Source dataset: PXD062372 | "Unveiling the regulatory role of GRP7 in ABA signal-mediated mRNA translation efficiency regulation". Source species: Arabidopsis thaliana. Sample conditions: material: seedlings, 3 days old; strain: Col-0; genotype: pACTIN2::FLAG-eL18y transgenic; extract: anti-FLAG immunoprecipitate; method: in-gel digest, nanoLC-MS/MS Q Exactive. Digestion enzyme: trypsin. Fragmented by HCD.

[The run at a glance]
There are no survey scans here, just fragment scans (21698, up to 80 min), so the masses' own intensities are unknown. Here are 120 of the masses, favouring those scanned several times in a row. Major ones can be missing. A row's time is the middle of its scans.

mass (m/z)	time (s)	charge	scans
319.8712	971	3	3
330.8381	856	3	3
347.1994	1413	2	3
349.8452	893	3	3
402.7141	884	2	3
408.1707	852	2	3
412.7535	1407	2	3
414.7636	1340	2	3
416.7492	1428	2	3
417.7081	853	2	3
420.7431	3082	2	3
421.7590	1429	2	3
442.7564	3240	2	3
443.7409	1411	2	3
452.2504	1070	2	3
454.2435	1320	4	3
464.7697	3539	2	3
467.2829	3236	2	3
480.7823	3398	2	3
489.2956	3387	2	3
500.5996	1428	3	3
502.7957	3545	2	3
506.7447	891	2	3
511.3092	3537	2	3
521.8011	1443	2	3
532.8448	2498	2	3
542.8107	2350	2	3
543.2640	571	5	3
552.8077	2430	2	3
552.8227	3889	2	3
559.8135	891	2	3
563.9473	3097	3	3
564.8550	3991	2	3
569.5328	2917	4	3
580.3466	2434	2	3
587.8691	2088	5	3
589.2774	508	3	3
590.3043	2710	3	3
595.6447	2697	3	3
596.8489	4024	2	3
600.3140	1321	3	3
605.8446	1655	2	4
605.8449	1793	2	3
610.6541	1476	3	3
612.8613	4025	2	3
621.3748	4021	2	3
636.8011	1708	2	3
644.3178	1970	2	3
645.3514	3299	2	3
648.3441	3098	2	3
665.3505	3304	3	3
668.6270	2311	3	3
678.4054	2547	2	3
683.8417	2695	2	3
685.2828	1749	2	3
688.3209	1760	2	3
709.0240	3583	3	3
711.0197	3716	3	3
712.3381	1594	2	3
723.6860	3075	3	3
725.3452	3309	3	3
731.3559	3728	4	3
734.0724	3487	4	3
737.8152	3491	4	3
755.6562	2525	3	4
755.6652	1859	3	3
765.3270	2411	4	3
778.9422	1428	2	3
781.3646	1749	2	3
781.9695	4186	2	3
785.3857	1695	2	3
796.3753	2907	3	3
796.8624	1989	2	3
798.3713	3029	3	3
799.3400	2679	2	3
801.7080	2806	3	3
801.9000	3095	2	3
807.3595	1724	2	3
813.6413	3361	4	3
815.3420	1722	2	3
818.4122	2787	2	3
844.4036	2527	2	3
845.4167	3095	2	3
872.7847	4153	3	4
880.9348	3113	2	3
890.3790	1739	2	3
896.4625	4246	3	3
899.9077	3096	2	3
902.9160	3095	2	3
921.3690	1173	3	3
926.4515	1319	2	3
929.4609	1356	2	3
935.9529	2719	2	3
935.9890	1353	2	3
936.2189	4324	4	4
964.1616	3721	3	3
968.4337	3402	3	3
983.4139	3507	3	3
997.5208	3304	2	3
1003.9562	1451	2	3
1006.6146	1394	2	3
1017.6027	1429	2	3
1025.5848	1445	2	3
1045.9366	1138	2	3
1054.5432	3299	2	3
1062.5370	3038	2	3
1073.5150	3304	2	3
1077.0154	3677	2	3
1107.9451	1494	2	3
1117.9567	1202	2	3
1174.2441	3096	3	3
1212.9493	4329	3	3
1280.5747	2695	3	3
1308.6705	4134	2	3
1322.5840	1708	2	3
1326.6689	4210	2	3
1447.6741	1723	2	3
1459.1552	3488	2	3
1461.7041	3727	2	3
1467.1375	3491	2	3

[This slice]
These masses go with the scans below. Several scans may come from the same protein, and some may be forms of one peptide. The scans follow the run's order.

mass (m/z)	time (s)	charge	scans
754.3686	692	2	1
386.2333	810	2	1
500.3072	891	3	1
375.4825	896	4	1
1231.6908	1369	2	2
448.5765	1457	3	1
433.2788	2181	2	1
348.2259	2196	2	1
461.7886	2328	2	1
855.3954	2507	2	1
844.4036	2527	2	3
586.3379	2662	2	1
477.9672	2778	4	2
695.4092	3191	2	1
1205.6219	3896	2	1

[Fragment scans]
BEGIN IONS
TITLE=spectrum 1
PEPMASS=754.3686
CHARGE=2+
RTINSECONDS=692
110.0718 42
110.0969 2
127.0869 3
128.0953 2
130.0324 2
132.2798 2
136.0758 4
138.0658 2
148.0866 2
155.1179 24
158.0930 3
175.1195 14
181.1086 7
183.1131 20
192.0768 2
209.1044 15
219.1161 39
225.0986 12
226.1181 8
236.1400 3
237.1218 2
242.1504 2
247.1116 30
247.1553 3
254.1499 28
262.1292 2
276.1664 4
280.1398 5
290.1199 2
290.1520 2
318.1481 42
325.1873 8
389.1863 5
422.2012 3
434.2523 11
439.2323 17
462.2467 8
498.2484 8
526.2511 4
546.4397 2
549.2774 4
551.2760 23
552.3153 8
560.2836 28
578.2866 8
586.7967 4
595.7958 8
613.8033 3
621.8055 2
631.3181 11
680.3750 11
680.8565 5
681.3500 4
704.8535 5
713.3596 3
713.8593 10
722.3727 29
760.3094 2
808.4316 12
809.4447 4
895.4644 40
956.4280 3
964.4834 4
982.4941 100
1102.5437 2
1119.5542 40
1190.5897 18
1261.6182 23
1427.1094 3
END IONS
Call: M[Oxidation]VAAHSSQQIYTR
ID confidence: 0.99
Peak assignments:
110.0718 → H immonium
136.0758 → Y immonium
158.0930 → y1-NH3
175.1195 → y1
181.1086 → int AH-CO
183.1131 → b2-CH4SO
209.1044 → int AH
219.1161 → a2
225.0986 → int HS
242.1504 → int QI
247.1116 → b2
254.1499 → b3-CH4SO
276.1664 → y2
280.1398 → int AAH
290.1520 → a3
318.1481 → b3
325.1873 → b4-CH4SO
389.1863 → b4
422.2012 → y3-NH3
439.2323 → y3
462.2467 → b5-CH4SO
498.2484 → a5
526.2511 → b5
549.2774 → b6-CH4SO
551.2760 → y9-H2O^2
552.3153 → y4
560.2836 → y9^2
586.7967 → y10-H2O^2
595.7958 → y10^2
631.3181 → y11^2
680.3750 → y5
680.8565 → y12^2
722.3727 → precursor-CH4SO^2
808.4316 → y6
895.4644 → y7
956.4280 → b9
964.4834 → y8-H2O
982.4941 → y8
1102.5437 → y9-NH3
1119.5542 → y9
1190.5897 → y10
1261.6182 → y11

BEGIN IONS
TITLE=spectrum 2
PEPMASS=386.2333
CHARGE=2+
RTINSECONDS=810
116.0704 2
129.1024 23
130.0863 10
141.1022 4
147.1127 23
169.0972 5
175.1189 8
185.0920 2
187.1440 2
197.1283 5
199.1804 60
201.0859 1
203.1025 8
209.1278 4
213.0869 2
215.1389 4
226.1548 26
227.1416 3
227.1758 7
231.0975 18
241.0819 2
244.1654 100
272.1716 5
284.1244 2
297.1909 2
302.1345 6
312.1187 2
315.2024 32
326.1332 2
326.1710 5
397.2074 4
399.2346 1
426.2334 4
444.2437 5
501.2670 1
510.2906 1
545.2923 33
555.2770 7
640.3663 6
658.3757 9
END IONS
Call: LLTEAPK
ID confidence: 0.99
Peak assignments:
129.1024 → y1-H2O
130.0863 → y1-NH3
141.1022 → int AP-CO
147.1127 → y1
169.0972 → int AP
187.1440 → int LT-CO
197.1283 → int LT-H2O
199.1804 → a2
201.0859 → int EA
203.1025 → int TE-CO
213.0869 → int TE-H2O
215.1389 → int LT
226.1548 → y2-H2O
227.1416 → y2-NH3
227.1758 → b2
231.0975 → int TE
244.1654 → y2
284.1244 → int TEA-H2O
297.1909 → y3-H2O
302.1345 → int TEA
315.2024 → y3
426.2334 → y4-H2O
444.2437 → y4
510.2906 → b5-H2O
545.2923 → y5
640.3663 → y6-H2O
658.3757 → y6

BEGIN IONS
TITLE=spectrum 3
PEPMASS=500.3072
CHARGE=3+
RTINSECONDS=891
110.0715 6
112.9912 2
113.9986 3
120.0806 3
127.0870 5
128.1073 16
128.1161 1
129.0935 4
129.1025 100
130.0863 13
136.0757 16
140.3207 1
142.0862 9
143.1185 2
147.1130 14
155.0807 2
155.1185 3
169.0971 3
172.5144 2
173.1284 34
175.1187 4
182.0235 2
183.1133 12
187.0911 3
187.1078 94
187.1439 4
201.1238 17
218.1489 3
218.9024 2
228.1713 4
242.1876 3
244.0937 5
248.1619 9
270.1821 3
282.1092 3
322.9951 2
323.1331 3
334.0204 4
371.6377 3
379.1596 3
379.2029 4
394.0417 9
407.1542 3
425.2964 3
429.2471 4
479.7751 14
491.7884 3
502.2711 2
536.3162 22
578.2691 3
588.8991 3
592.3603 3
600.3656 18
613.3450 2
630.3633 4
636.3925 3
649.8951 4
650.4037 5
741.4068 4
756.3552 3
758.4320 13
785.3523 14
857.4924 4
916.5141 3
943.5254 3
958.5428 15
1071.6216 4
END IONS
Call: VTVKLTVQNR[Methyl]QAK
ID confidence: 0.85
Peak assignments:
129.1025 → y1-H2O
130.0863 → y1-NH3
147.1130 → y1
173.1284 → a2
183.1133 → b2-H2O
201.1238 → b2
218.1489 → y2
429.2471 → y7^2
479.7751 → y8^2
536.3162 → y9^2
600.3656 → y10^2
613.3450 → y5-NH3
630.3633 → y5
649.8951 → y11^2
741.4068 → y6-NH3
758.4320 → y6
857.4924 → y7
958.5428 → y8
1071.6216 → y9

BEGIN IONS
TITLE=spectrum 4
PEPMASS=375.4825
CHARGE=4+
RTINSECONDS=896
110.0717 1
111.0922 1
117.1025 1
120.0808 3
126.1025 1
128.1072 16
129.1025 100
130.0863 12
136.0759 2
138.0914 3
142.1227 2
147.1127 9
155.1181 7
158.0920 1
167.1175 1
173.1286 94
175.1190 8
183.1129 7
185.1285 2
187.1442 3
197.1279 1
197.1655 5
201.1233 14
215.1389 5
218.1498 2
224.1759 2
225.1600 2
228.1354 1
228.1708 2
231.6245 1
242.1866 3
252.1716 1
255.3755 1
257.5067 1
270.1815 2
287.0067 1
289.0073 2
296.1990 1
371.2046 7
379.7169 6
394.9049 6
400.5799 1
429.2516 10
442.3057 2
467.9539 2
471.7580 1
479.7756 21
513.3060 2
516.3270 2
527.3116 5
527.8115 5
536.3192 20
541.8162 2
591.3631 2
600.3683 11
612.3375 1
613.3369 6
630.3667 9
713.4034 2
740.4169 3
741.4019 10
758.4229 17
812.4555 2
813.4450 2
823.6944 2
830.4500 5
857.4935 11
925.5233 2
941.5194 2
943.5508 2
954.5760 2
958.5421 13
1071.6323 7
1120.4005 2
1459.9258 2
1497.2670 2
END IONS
Same neutral mass as scan 3, in a different charge state and at about the same time. The peaks in common include scan 3's y6, y7, y7^2, y8, y8^2, y9, y9^2 and y10^2.
Call: VTVKLTVQNR[Methyl]QAK
ID confidence: 0.85
Peak assignments:
129.1025 → y1-H2O
130.0863 → y1-NH3
147.1127 → y1
173.1286 → a2
183.1129 → b2-H2O
187.1442 → int LT-CO
197.1279 → int LT-H2O
201.1233 → b2
215.1389 → int LT
218.1498 → y2
228.1354 → int VQ
228.1708 → int VK
242.1866 → int KL
371.2046 → y6-NH3^2
379.7169 → y6^2
400.5799 → y10^3
429.2516 → y7^2
442.3057 → int TVKL
479.7756 → y8^2
516.3270 → y4
527.3116 → y9-H2O^2
527.8115 → y9-H2O^2+i
536.3192 → y9^2
591.3631 → y10-H2O^2
600.3683 → y10^2
613.3369 → y5-NH3
630.3667 → y5
741.4019 → y6-NH3
758.4229 → y6
857.4935 → y7
941.5194 → y8-NH3
958.5421 → y8
1071.6323 → y9

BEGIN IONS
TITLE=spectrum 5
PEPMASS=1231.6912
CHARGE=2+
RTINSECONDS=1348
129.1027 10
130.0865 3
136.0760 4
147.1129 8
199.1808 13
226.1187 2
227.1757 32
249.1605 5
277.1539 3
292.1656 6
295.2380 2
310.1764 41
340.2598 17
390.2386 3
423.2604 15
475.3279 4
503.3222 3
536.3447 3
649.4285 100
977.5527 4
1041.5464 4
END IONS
Call: IIITTEDKRLLNAHGINHIYK
ID confidence: 0.80
Peak assignments:
129.1027 → y1-H2O
130.0865 → y1-NH3
136.0760 → Y immonium
147.1129 → y1
199.1808 → a2
227.1757 → b2
249.1605 → int IY-CO
277.1539 → int IY
292.1656 → y2-H2O
310.1764 → y2
340.2598 → b3
423.2604 → y3

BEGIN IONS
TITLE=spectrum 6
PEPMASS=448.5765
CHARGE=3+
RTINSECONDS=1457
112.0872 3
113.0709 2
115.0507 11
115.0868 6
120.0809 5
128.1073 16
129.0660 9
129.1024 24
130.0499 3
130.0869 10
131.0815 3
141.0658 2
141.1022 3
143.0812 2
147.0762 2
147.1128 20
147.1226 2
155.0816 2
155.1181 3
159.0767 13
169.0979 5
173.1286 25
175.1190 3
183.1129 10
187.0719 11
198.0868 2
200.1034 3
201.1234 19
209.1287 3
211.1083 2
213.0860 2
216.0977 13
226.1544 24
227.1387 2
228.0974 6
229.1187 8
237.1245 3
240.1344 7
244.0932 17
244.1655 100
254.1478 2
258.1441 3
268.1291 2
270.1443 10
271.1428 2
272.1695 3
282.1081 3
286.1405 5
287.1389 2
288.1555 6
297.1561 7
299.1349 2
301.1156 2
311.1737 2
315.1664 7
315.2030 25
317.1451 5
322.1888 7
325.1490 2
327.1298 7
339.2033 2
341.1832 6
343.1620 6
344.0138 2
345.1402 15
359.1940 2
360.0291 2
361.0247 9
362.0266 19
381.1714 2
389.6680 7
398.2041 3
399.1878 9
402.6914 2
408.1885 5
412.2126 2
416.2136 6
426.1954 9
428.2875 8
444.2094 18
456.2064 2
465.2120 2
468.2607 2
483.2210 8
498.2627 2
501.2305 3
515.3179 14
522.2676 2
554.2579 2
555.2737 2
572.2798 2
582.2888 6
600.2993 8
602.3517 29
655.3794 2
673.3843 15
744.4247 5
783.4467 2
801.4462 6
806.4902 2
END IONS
Call: VTGGEVGAASSLAPK
ID confidence: 0.99
Peak assignments:
115.0507 → int GG
115.0868 → int AA-CO
129.0660 → int GA
129.1024 → y1-H2O
130.0869 → y1-NH3
131.0815 → int TG-CO
141.0658 → int TG-H2O
141.1022 → int AP-CO
143.0812 → int AA
147.1128 → y1
159.0767 → int TG
169.0979 → int AP
173.1286 → a2
183.1129 → b2-H2O
187.0719 → int GE
198.0868 → int TGG-H2O
200.1034 → int GAA
201.1234 → b2
211.1083 → int EV-H2O
216.0977 → int TGG
226.1544 → y2-H2O
227.1387 → y2-NH3
229.1187 → int EV
240.1344 → b3-H2O
244.0932 → int GGE
244.1655 → y2
258.1441 → b3
268.1291 → int GEV-H2O
270.1443 → int SSL-H2O
286.1405 → int GEV
288.1555 → int SSL
297.1561 → b4-H2O
315.1664 → b4
315.2030 → y3
317.1451 → int AASS
343.1620 → int GGEV
345.1402 → int TGGE
359.1940 → int ASSL
416.2136 → a5
426.1954 → b5-H2O
428.2875 → y4
444.2094 → b5
515.3179 → y5
582.2888 → b7-H2O
600.2993 → b7
602.3517 → y6
655.3794 → y7-H2O
673.3843 → y7
744.4247 → y8
801.4462 → y9

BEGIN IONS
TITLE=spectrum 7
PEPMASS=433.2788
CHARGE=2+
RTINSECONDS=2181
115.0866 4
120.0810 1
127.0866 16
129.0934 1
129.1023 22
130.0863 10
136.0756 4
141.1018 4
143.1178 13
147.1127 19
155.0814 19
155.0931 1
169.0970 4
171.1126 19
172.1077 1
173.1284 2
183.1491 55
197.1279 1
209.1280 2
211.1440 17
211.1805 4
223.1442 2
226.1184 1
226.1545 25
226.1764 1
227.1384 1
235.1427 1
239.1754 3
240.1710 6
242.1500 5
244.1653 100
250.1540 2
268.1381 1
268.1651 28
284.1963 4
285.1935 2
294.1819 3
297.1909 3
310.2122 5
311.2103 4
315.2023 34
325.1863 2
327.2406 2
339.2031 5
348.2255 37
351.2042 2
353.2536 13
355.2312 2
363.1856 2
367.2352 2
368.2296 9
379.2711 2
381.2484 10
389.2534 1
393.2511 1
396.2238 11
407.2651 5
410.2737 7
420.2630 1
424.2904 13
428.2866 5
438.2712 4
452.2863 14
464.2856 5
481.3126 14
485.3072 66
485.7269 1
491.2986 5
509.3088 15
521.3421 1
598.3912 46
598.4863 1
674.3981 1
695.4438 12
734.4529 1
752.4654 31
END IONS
Call: IGPLGLAPK
ID confidence: 0.99
Peak assignments:
127.0866 → int GP-CO
129.1023 → y1-H2O
130.0863 → y1-NH3
141.1018 → int AP-CO
143.1178 → a2
147.1127 → y1
155.0814 → int GP
169.0970 → int AP
171.1126 → b2
183.1491 → int PL-CO
211.1440 → int PL
226.1545 → y2-H2O
227.1384 → y2-NH3
240.1710 → a3
242.1500 → int GLA
244.1653 → y2
250.1540 → b3-H2O
268.1651 → b3
284.1963 → int LGL
297.1909 → y3-H2O
315.2023 → y3
325.1863 → int GPLG
339.2031 → int GLAP
348.2255 → y7^2
353.2536 → a4
355.2312 → int LGLA
381.2484 → b4
410.2737 → y4-H2O
420.2630 → b5-H2O
428.2866 → y4
438.2712 → b5
452.2863 → int PLGLA
485.3072 → y5
598.3912 → y6
695.4438 → y7
752.4654 → y8

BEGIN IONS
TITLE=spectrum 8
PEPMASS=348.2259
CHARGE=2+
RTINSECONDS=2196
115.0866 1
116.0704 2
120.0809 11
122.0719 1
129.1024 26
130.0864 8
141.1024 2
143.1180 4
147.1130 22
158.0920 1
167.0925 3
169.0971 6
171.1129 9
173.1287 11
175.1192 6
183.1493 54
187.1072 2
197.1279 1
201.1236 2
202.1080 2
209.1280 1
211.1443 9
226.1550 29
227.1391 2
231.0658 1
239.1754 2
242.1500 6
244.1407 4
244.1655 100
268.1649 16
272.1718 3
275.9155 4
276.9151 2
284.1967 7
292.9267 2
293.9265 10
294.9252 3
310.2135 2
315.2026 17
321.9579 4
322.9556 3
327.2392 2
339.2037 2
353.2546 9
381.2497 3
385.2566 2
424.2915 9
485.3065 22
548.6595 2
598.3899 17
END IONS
Compared with scan 7, the neutral mass is about 170.11 Da lighter. The peaks in common include that scan's y1, y2, y3, y5 and y6. Moved by the same mass: that scan's b4 to 211.1443 (b2 here), b5 to 268.1649 (b3 here).
Call: PLGLAPK
ID confidence: 0.99
Peak assignments:
129.1024 → y1-H2O
130.0864 → y1-NH3
141.1024 → int AP-CO
143.1180 → int LG-CO
147.1130 → y1
169.0971 → int AP
171.1129 → int LG
183.1493 → a2
211.1443 → b2
226.1550 → y2-H2O
227.1391 → y2-NH3
242.1500 → int GLA
244.1655 → y2
268.1649 → b3
284.1967 → int LGL
315.2026 → y3
339.2037 → int GLAP
353.2546 → a4
381.2497 → b4
485.3065 → y5
598.3899 → y6

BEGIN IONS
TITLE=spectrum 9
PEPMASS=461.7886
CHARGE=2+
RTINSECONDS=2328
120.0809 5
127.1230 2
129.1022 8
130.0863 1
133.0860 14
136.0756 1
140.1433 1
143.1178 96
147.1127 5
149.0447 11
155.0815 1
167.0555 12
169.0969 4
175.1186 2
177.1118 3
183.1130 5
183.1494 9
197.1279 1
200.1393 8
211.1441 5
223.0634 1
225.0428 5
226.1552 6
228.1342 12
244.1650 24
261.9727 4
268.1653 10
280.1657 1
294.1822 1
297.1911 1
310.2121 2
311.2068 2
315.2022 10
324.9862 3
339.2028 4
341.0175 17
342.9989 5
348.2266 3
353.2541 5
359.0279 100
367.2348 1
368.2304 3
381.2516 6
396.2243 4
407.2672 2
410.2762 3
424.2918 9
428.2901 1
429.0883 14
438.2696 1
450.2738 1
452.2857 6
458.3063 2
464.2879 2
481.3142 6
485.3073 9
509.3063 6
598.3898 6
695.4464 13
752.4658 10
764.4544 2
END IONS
Compared with scan 7, this peptide measures about 57.02 Da heavier. The peaks in common include that scan's y2, y3, y4, y5, y6, y7, y7^2 and y8. Moved by the same mass: that scan's b2 to 228.1342, b4 to 438.2696.
Call: [Carbamidomethyl]-IGPLGLAPK
ID confidence: 0.90
Peak assignments:
129.1022 → y1-H2O
130.0863 → y1-NH3
143.1178 → a1
147.1127 → y1
200.1393 → a2
226.1552 → y2-H2O
228.1342 → b2
244.1650 → y2
268.1653 → int GPL
297.1911 → a3
315.2022 → y3
339.2028 → int GLAP
348.2266 → y7^2
381.2516 → int PLGL
410.2762 → y4-H2O
428.2901 → y4
438.2696 → b4
452.2857 → int PLGLA
485.3073 → y5
598.3898 → y6
695.4464 → y7
752.4658 → y8

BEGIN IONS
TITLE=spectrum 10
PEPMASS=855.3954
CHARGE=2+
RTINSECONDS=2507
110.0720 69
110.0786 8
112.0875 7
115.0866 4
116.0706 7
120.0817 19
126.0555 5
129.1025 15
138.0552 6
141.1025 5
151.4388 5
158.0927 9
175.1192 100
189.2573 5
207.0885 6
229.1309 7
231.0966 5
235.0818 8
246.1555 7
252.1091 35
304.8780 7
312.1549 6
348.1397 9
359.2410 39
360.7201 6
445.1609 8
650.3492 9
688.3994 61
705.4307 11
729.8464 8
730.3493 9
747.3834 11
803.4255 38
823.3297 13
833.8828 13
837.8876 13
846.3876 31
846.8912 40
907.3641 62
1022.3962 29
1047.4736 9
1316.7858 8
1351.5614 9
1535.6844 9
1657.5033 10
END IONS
Call: HNGNISFDDVTEIAR with a sodium ion in place of a proton (+21.982 Da); the site is not settled
ID confidence: 0.40
Peak assignments:
110.0720 → H immonium
112.0875 → R-NH3 immonium
120.0817 → F immonium
158.0927 → y1-NH3
175.1192 → y1
229.1309 → y2-NH3
231.0966 → int TE
235.0818 → b2-NH3
246.1555 → y2
252.1091 → b2
359.2410 → y3
688.3994 → y6
729.8464 → y13^2
730.3493 → y13^2+i
803.4255 → y7
846.3876 → precursor-H2O^2
846.8912 → precursor-NH3^2
907.3641 → b8
1022.3962 → b9
1351.5614 → b12
1535.6844 → b14

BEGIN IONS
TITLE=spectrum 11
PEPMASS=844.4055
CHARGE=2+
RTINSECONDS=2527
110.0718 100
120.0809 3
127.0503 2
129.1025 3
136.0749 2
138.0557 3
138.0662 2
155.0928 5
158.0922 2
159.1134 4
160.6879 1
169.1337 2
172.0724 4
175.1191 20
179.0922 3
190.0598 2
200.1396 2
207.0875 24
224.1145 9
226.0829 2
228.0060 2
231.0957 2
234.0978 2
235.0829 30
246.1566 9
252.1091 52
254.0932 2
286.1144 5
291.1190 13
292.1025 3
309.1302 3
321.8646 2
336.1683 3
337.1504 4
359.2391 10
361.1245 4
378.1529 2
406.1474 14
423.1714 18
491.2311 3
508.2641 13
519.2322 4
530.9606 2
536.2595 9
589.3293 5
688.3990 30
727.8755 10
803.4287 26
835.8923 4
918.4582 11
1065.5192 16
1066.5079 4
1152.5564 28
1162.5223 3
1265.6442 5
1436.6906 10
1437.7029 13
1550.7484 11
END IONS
Call: HNGNISFDDVTEIAR
ID confidence: 0.99
Peak assignments:
110.0718 → H immonium
120.0809 → F immonium
158.0922 → y1-NH3
172.0724 → int NG
175.1191 → y1
224.1145 → a2
231.0957 → int TE
234.0978 → b2-H2O
235.0829 → b2-NH3
246.1566 → y2
252.1091 → b2
286.1144 → int NGN
291.1190 → b3-H2O
292.1025 → b3-NH3
309.1302 → b3
359.2391 → y3
406.1474 → b4-NH3
423.1714 → b4
508.2641 → a5
519.2322 → b5-NH3
536.2595 → b5
589.3293 → y5
688.3990 → y6
803.4287 → y7
835.8923 → precursor-NH3^2
918.4582 → y8
1065.5192 → y9
1152.5564 → y10
1265.6442 → y11
1436.6906 → y13
1437.7029 → y13+i
1550.7484 → y14

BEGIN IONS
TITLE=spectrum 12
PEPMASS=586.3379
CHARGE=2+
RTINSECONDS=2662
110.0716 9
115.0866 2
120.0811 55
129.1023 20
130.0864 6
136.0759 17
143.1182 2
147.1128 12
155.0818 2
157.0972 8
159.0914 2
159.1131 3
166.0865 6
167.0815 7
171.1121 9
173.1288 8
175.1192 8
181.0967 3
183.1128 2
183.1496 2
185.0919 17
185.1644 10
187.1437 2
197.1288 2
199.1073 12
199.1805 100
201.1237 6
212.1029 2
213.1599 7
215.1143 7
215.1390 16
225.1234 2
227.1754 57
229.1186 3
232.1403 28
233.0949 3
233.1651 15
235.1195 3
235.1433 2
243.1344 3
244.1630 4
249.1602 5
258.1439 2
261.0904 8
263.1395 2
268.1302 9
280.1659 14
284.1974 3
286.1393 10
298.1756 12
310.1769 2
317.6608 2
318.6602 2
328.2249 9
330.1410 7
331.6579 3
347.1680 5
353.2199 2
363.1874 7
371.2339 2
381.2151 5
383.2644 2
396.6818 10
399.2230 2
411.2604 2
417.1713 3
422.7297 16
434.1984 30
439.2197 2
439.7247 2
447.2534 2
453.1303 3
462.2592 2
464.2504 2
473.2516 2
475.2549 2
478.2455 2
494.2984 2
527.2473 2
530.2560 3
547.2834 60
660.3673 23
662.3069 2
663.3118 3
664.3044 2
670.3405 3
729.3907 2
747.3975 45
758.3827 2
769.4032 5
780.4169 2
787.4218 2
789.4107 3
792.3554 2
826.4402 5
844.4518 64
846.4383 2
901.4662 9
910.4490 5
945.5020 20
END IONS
Call: LITPSILSD[Carbamidomethyl]R
ID confidence: 0.40
Peak assignments:
157.0972 → int PS-CO
167.0815 → int PS-H2O
171.1121 → int TP-CO
173.1288 → int SI-CO
175.1192 → y1
181.0967 → int TP-H2O
183.1128 → int SI-H2O
185.0919 → int PS
187.1437 → int IT-CO
197.1288 → int IT-H2O
199.1073 → int TP
199.1805 → a2
201.1237 → int SI
215.1390 → int IT
227.1754 → b2
268.1302 → int TPS-H2O
280.1659 → int PSI-H2O
286.1393 → int TPS
298.1756 → int PSI
328.2249 → b3
330.1410 → y2-NH3
347.1680 → y2
399.2230 → int ITPS
411.2604 → int PSIL
417.1713 → y3-NH3
422.7297 → y7^2
434.1984 → y3
464.2504 → y8-H2O^2
473.2516 → y8^2
494.2984 → b5-H2O
530.2560 → y4-NH3
547.2834 → y4
660.3673 → y5
670.3405 → int PSILSD[Carbamidomethyl]
729.3907 → y6-H2O
747.3975 → y6
826.4402 → y7-H2O
844.4518 → y7
945.5020 → y8

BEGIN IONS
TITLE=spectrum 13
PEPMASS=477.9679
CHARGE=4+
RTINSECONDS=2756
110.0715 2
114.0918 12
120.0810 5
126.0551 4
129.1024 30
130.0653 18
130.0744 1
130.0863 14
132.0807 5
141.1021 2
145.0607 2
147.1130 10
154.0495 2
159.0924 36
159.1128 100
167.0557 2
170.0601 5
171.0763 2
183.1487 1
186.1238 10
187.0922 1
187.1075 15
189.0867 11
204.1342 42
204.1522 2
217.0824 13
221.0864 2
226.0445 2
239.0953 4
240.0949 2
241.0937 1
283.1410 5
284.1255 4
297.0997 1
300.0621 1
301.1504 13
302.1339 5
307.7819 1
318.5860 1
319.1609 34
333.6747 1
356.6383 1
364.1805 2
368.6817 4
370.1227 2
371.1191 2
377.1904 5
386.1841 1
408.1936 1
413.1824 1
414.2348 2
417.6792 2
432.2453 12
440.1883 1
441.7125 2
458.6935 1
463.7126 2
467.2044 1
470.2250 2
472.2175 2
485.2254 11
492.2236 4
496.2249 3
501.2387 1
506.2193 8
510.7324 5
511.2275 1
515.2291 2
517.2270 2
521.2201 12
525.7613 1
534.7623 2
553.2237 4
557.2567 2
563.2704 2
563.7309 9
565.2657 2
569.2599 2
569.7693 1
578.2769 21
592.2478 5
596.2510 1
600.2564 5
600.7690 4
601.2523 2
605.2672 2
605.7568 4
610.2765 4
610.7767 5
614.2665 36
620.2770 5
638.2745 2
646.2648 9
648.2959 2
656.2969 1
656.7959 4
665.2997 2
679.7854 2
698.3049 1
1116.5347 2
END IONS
Call: no reliable match

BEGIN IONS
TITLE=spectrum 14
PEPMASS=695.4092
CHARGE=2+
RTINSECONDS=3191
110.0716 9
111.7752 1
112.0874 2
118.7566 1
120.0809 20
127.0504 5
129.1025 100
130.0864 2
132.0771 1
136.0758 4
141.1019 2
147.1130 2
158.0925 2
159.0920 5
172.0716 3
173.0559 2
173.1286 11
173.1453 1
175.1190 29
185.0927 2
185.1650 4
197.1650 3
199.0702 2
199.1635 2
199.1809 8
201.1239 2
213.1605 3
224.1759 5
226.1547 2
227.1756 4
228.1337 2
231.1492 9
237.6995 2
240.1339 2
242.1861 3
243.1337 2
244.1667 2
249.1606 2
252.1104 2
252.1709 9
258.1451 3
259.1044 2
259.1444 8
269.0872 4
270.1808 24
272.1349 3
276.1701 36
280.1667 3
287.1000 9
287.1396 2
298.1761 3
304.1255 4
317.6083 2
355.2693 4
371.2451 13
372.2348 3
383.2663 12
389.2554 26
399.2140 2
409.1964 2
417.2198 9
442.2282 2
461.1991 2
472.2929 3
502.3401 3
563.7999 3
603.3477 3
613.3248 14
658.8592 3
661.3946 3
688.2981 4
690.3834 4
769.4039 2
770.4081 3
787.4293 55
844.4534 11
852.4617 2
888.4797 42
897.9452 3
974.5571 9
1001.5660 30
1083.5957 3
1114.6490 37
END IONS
Call: FKLITPSILSDR
ID confidence: 0.99
Peak assignments:
112.0874 → R-NH3 immonium
120.0809 → F immonium
158.0925 → y1-NH3
173.1286 → int SI-CO
175.1190 → y1
185.0927 → int PS
199.1809 → int LI-CO
201.1239 → int SI
227.1756 → int LI
242.1861 → int KL
259.1444 → b2-NH3
272.1349 → y2-H2O
276.1701 → b2
280.1667 → int PSI-H2O
298.1761 → int PSI
355.2693 → int KLI
371.2451 → b3-H2O
389.2554 → b3
502.3401 → b4
603.3477 → y5
613.3248 → int PSILSD
690.3834 → y6
770.4081 → y7-NH3
787.4293 → y7
888.4797 → y8
1001.5660 → y9
1114.6490 → y10

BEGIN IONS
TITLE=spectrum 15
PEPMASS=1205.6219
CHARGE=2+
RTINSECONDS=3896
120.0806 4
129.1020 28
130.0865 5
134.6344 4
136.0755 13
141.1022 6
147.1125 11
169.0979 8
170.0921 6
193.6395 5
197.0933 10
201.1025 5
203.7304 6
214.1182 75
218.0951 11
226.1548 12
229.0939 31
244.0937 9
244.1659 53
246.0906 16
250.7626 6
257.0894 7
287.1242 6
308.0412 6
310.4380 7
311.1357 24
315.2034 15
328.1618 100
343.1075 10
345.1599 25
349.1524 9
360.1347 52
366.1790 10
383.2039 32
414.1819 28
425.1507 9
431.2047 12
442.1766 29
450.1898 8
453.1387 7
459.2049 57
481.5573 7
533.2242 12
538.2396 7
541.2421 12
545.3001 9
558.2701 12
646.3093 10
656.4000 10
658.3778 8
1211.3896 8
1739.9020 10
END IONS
Against scan 2, this peptide measures about 1638.78 Da heavier. The peaks in common include that scan's y1, y2, y3, y5 and y6.
Call: VNNMVLFDQATYDKLLTEAPK
ID confidence: 0.99
Peak assignments:
120.0806 → F immonium
129.1020 → y1-H2O
130.0865 → y1-NH3
136.0755 → Y immonium
141.1022 → int AP-CO
147.1125 → y1
169.0979 → int AP
197.0933 → b2-NH3
214.1182 → b2
218.0951 → int NM-CO
226.1548 → y2-H2O
229.0939 → int NN
244.0937 → int DQ
244.1659 → y2
246.0906 → int NM
311.1357 → b3-NH3
315.2034 → y3
328.1618 → b3
345.1599 → int NMV
360.1347 → int NNM
431.2047 → a4
442.1766 → b4-NH3
459.2049 → b4
541.2421 → b5-NH3
545.3001 → y5
558.2701 → b5
658.3778 → y6
1739.9020 → y15

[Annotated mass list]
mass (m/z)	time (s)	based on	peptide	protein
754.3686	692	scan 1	M[Oxidation]VAAHSSQQIYTR	RPS25E
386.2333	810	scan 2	LLTEAPK	RPS25E (or a close relative)
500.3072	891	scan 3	VTVKLTVQNR[Methyl]QAK	RPL12A (or a close relative)
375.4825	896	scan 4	VTVKLTVQNR[Methyl]QAK	RPL12A (or a close relative)
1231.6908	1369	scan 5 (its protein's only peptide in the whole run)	IIITTEDKRLLNAHGINHIYK (uncertain)	ADP-ribosyl cyclase/cyclic ADP-ribose hydrolase (A0A5S9WQL1), if the peptide is right (rests on one peptide)
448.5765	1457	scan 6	VTGGEVGAASSLAPK	RPL12A (or a close relative)
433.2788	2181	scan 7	IGPLGLAPK	RPL12A (or a close relative)
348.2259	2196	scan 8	PLGLAPK	RPL12A (or a close relative)
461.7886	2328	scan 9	[Carbamidomethyl]-IGPLGLAPK	RPL12A (or a close relative)
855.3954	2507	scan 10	HNGNISFDDVTEIAR with a sodium ion in place of a proton (+21.982 Da) (unlocalised) (only a guess)	RPL12A (or a close relative), if the peptide is right
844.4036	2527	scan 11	HNGNISFDDVTEIAR	RPL12A (or a close relative)
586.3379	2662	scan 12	LITPSILSD[Carbamidomethyl]R (only a guess)	RPS25E (or a close relative), if the peptide is right
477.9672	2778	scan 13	unknown	-
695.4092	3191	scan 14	FKLITPSILSDR	RPS25E (or a close relative)
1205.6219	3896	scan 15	VNNMVLFDQATYDKLLTEAPK	RPS25E

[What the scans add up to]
- Scans 1, 2, 14 and 15: 4 peptides of Small ribosomal subunit protein eS25w (RPS25E, Q9T029). These scans cover residues 37-69 and 92-104 of its 108 residues. 2 of the peptides could also come from a close relative. Scan 12 may belong here too.
- Scans 3, 4, 6, 7, 8, 9 and 11: 5 peptides of Large ribosomal subunit protein uL11z (RPL12A, P50883). These scans cover residues 17-40, 59-71 and 101-115 of its 166 residues. Each could also come from a close relative. Scan 10 may belong here too.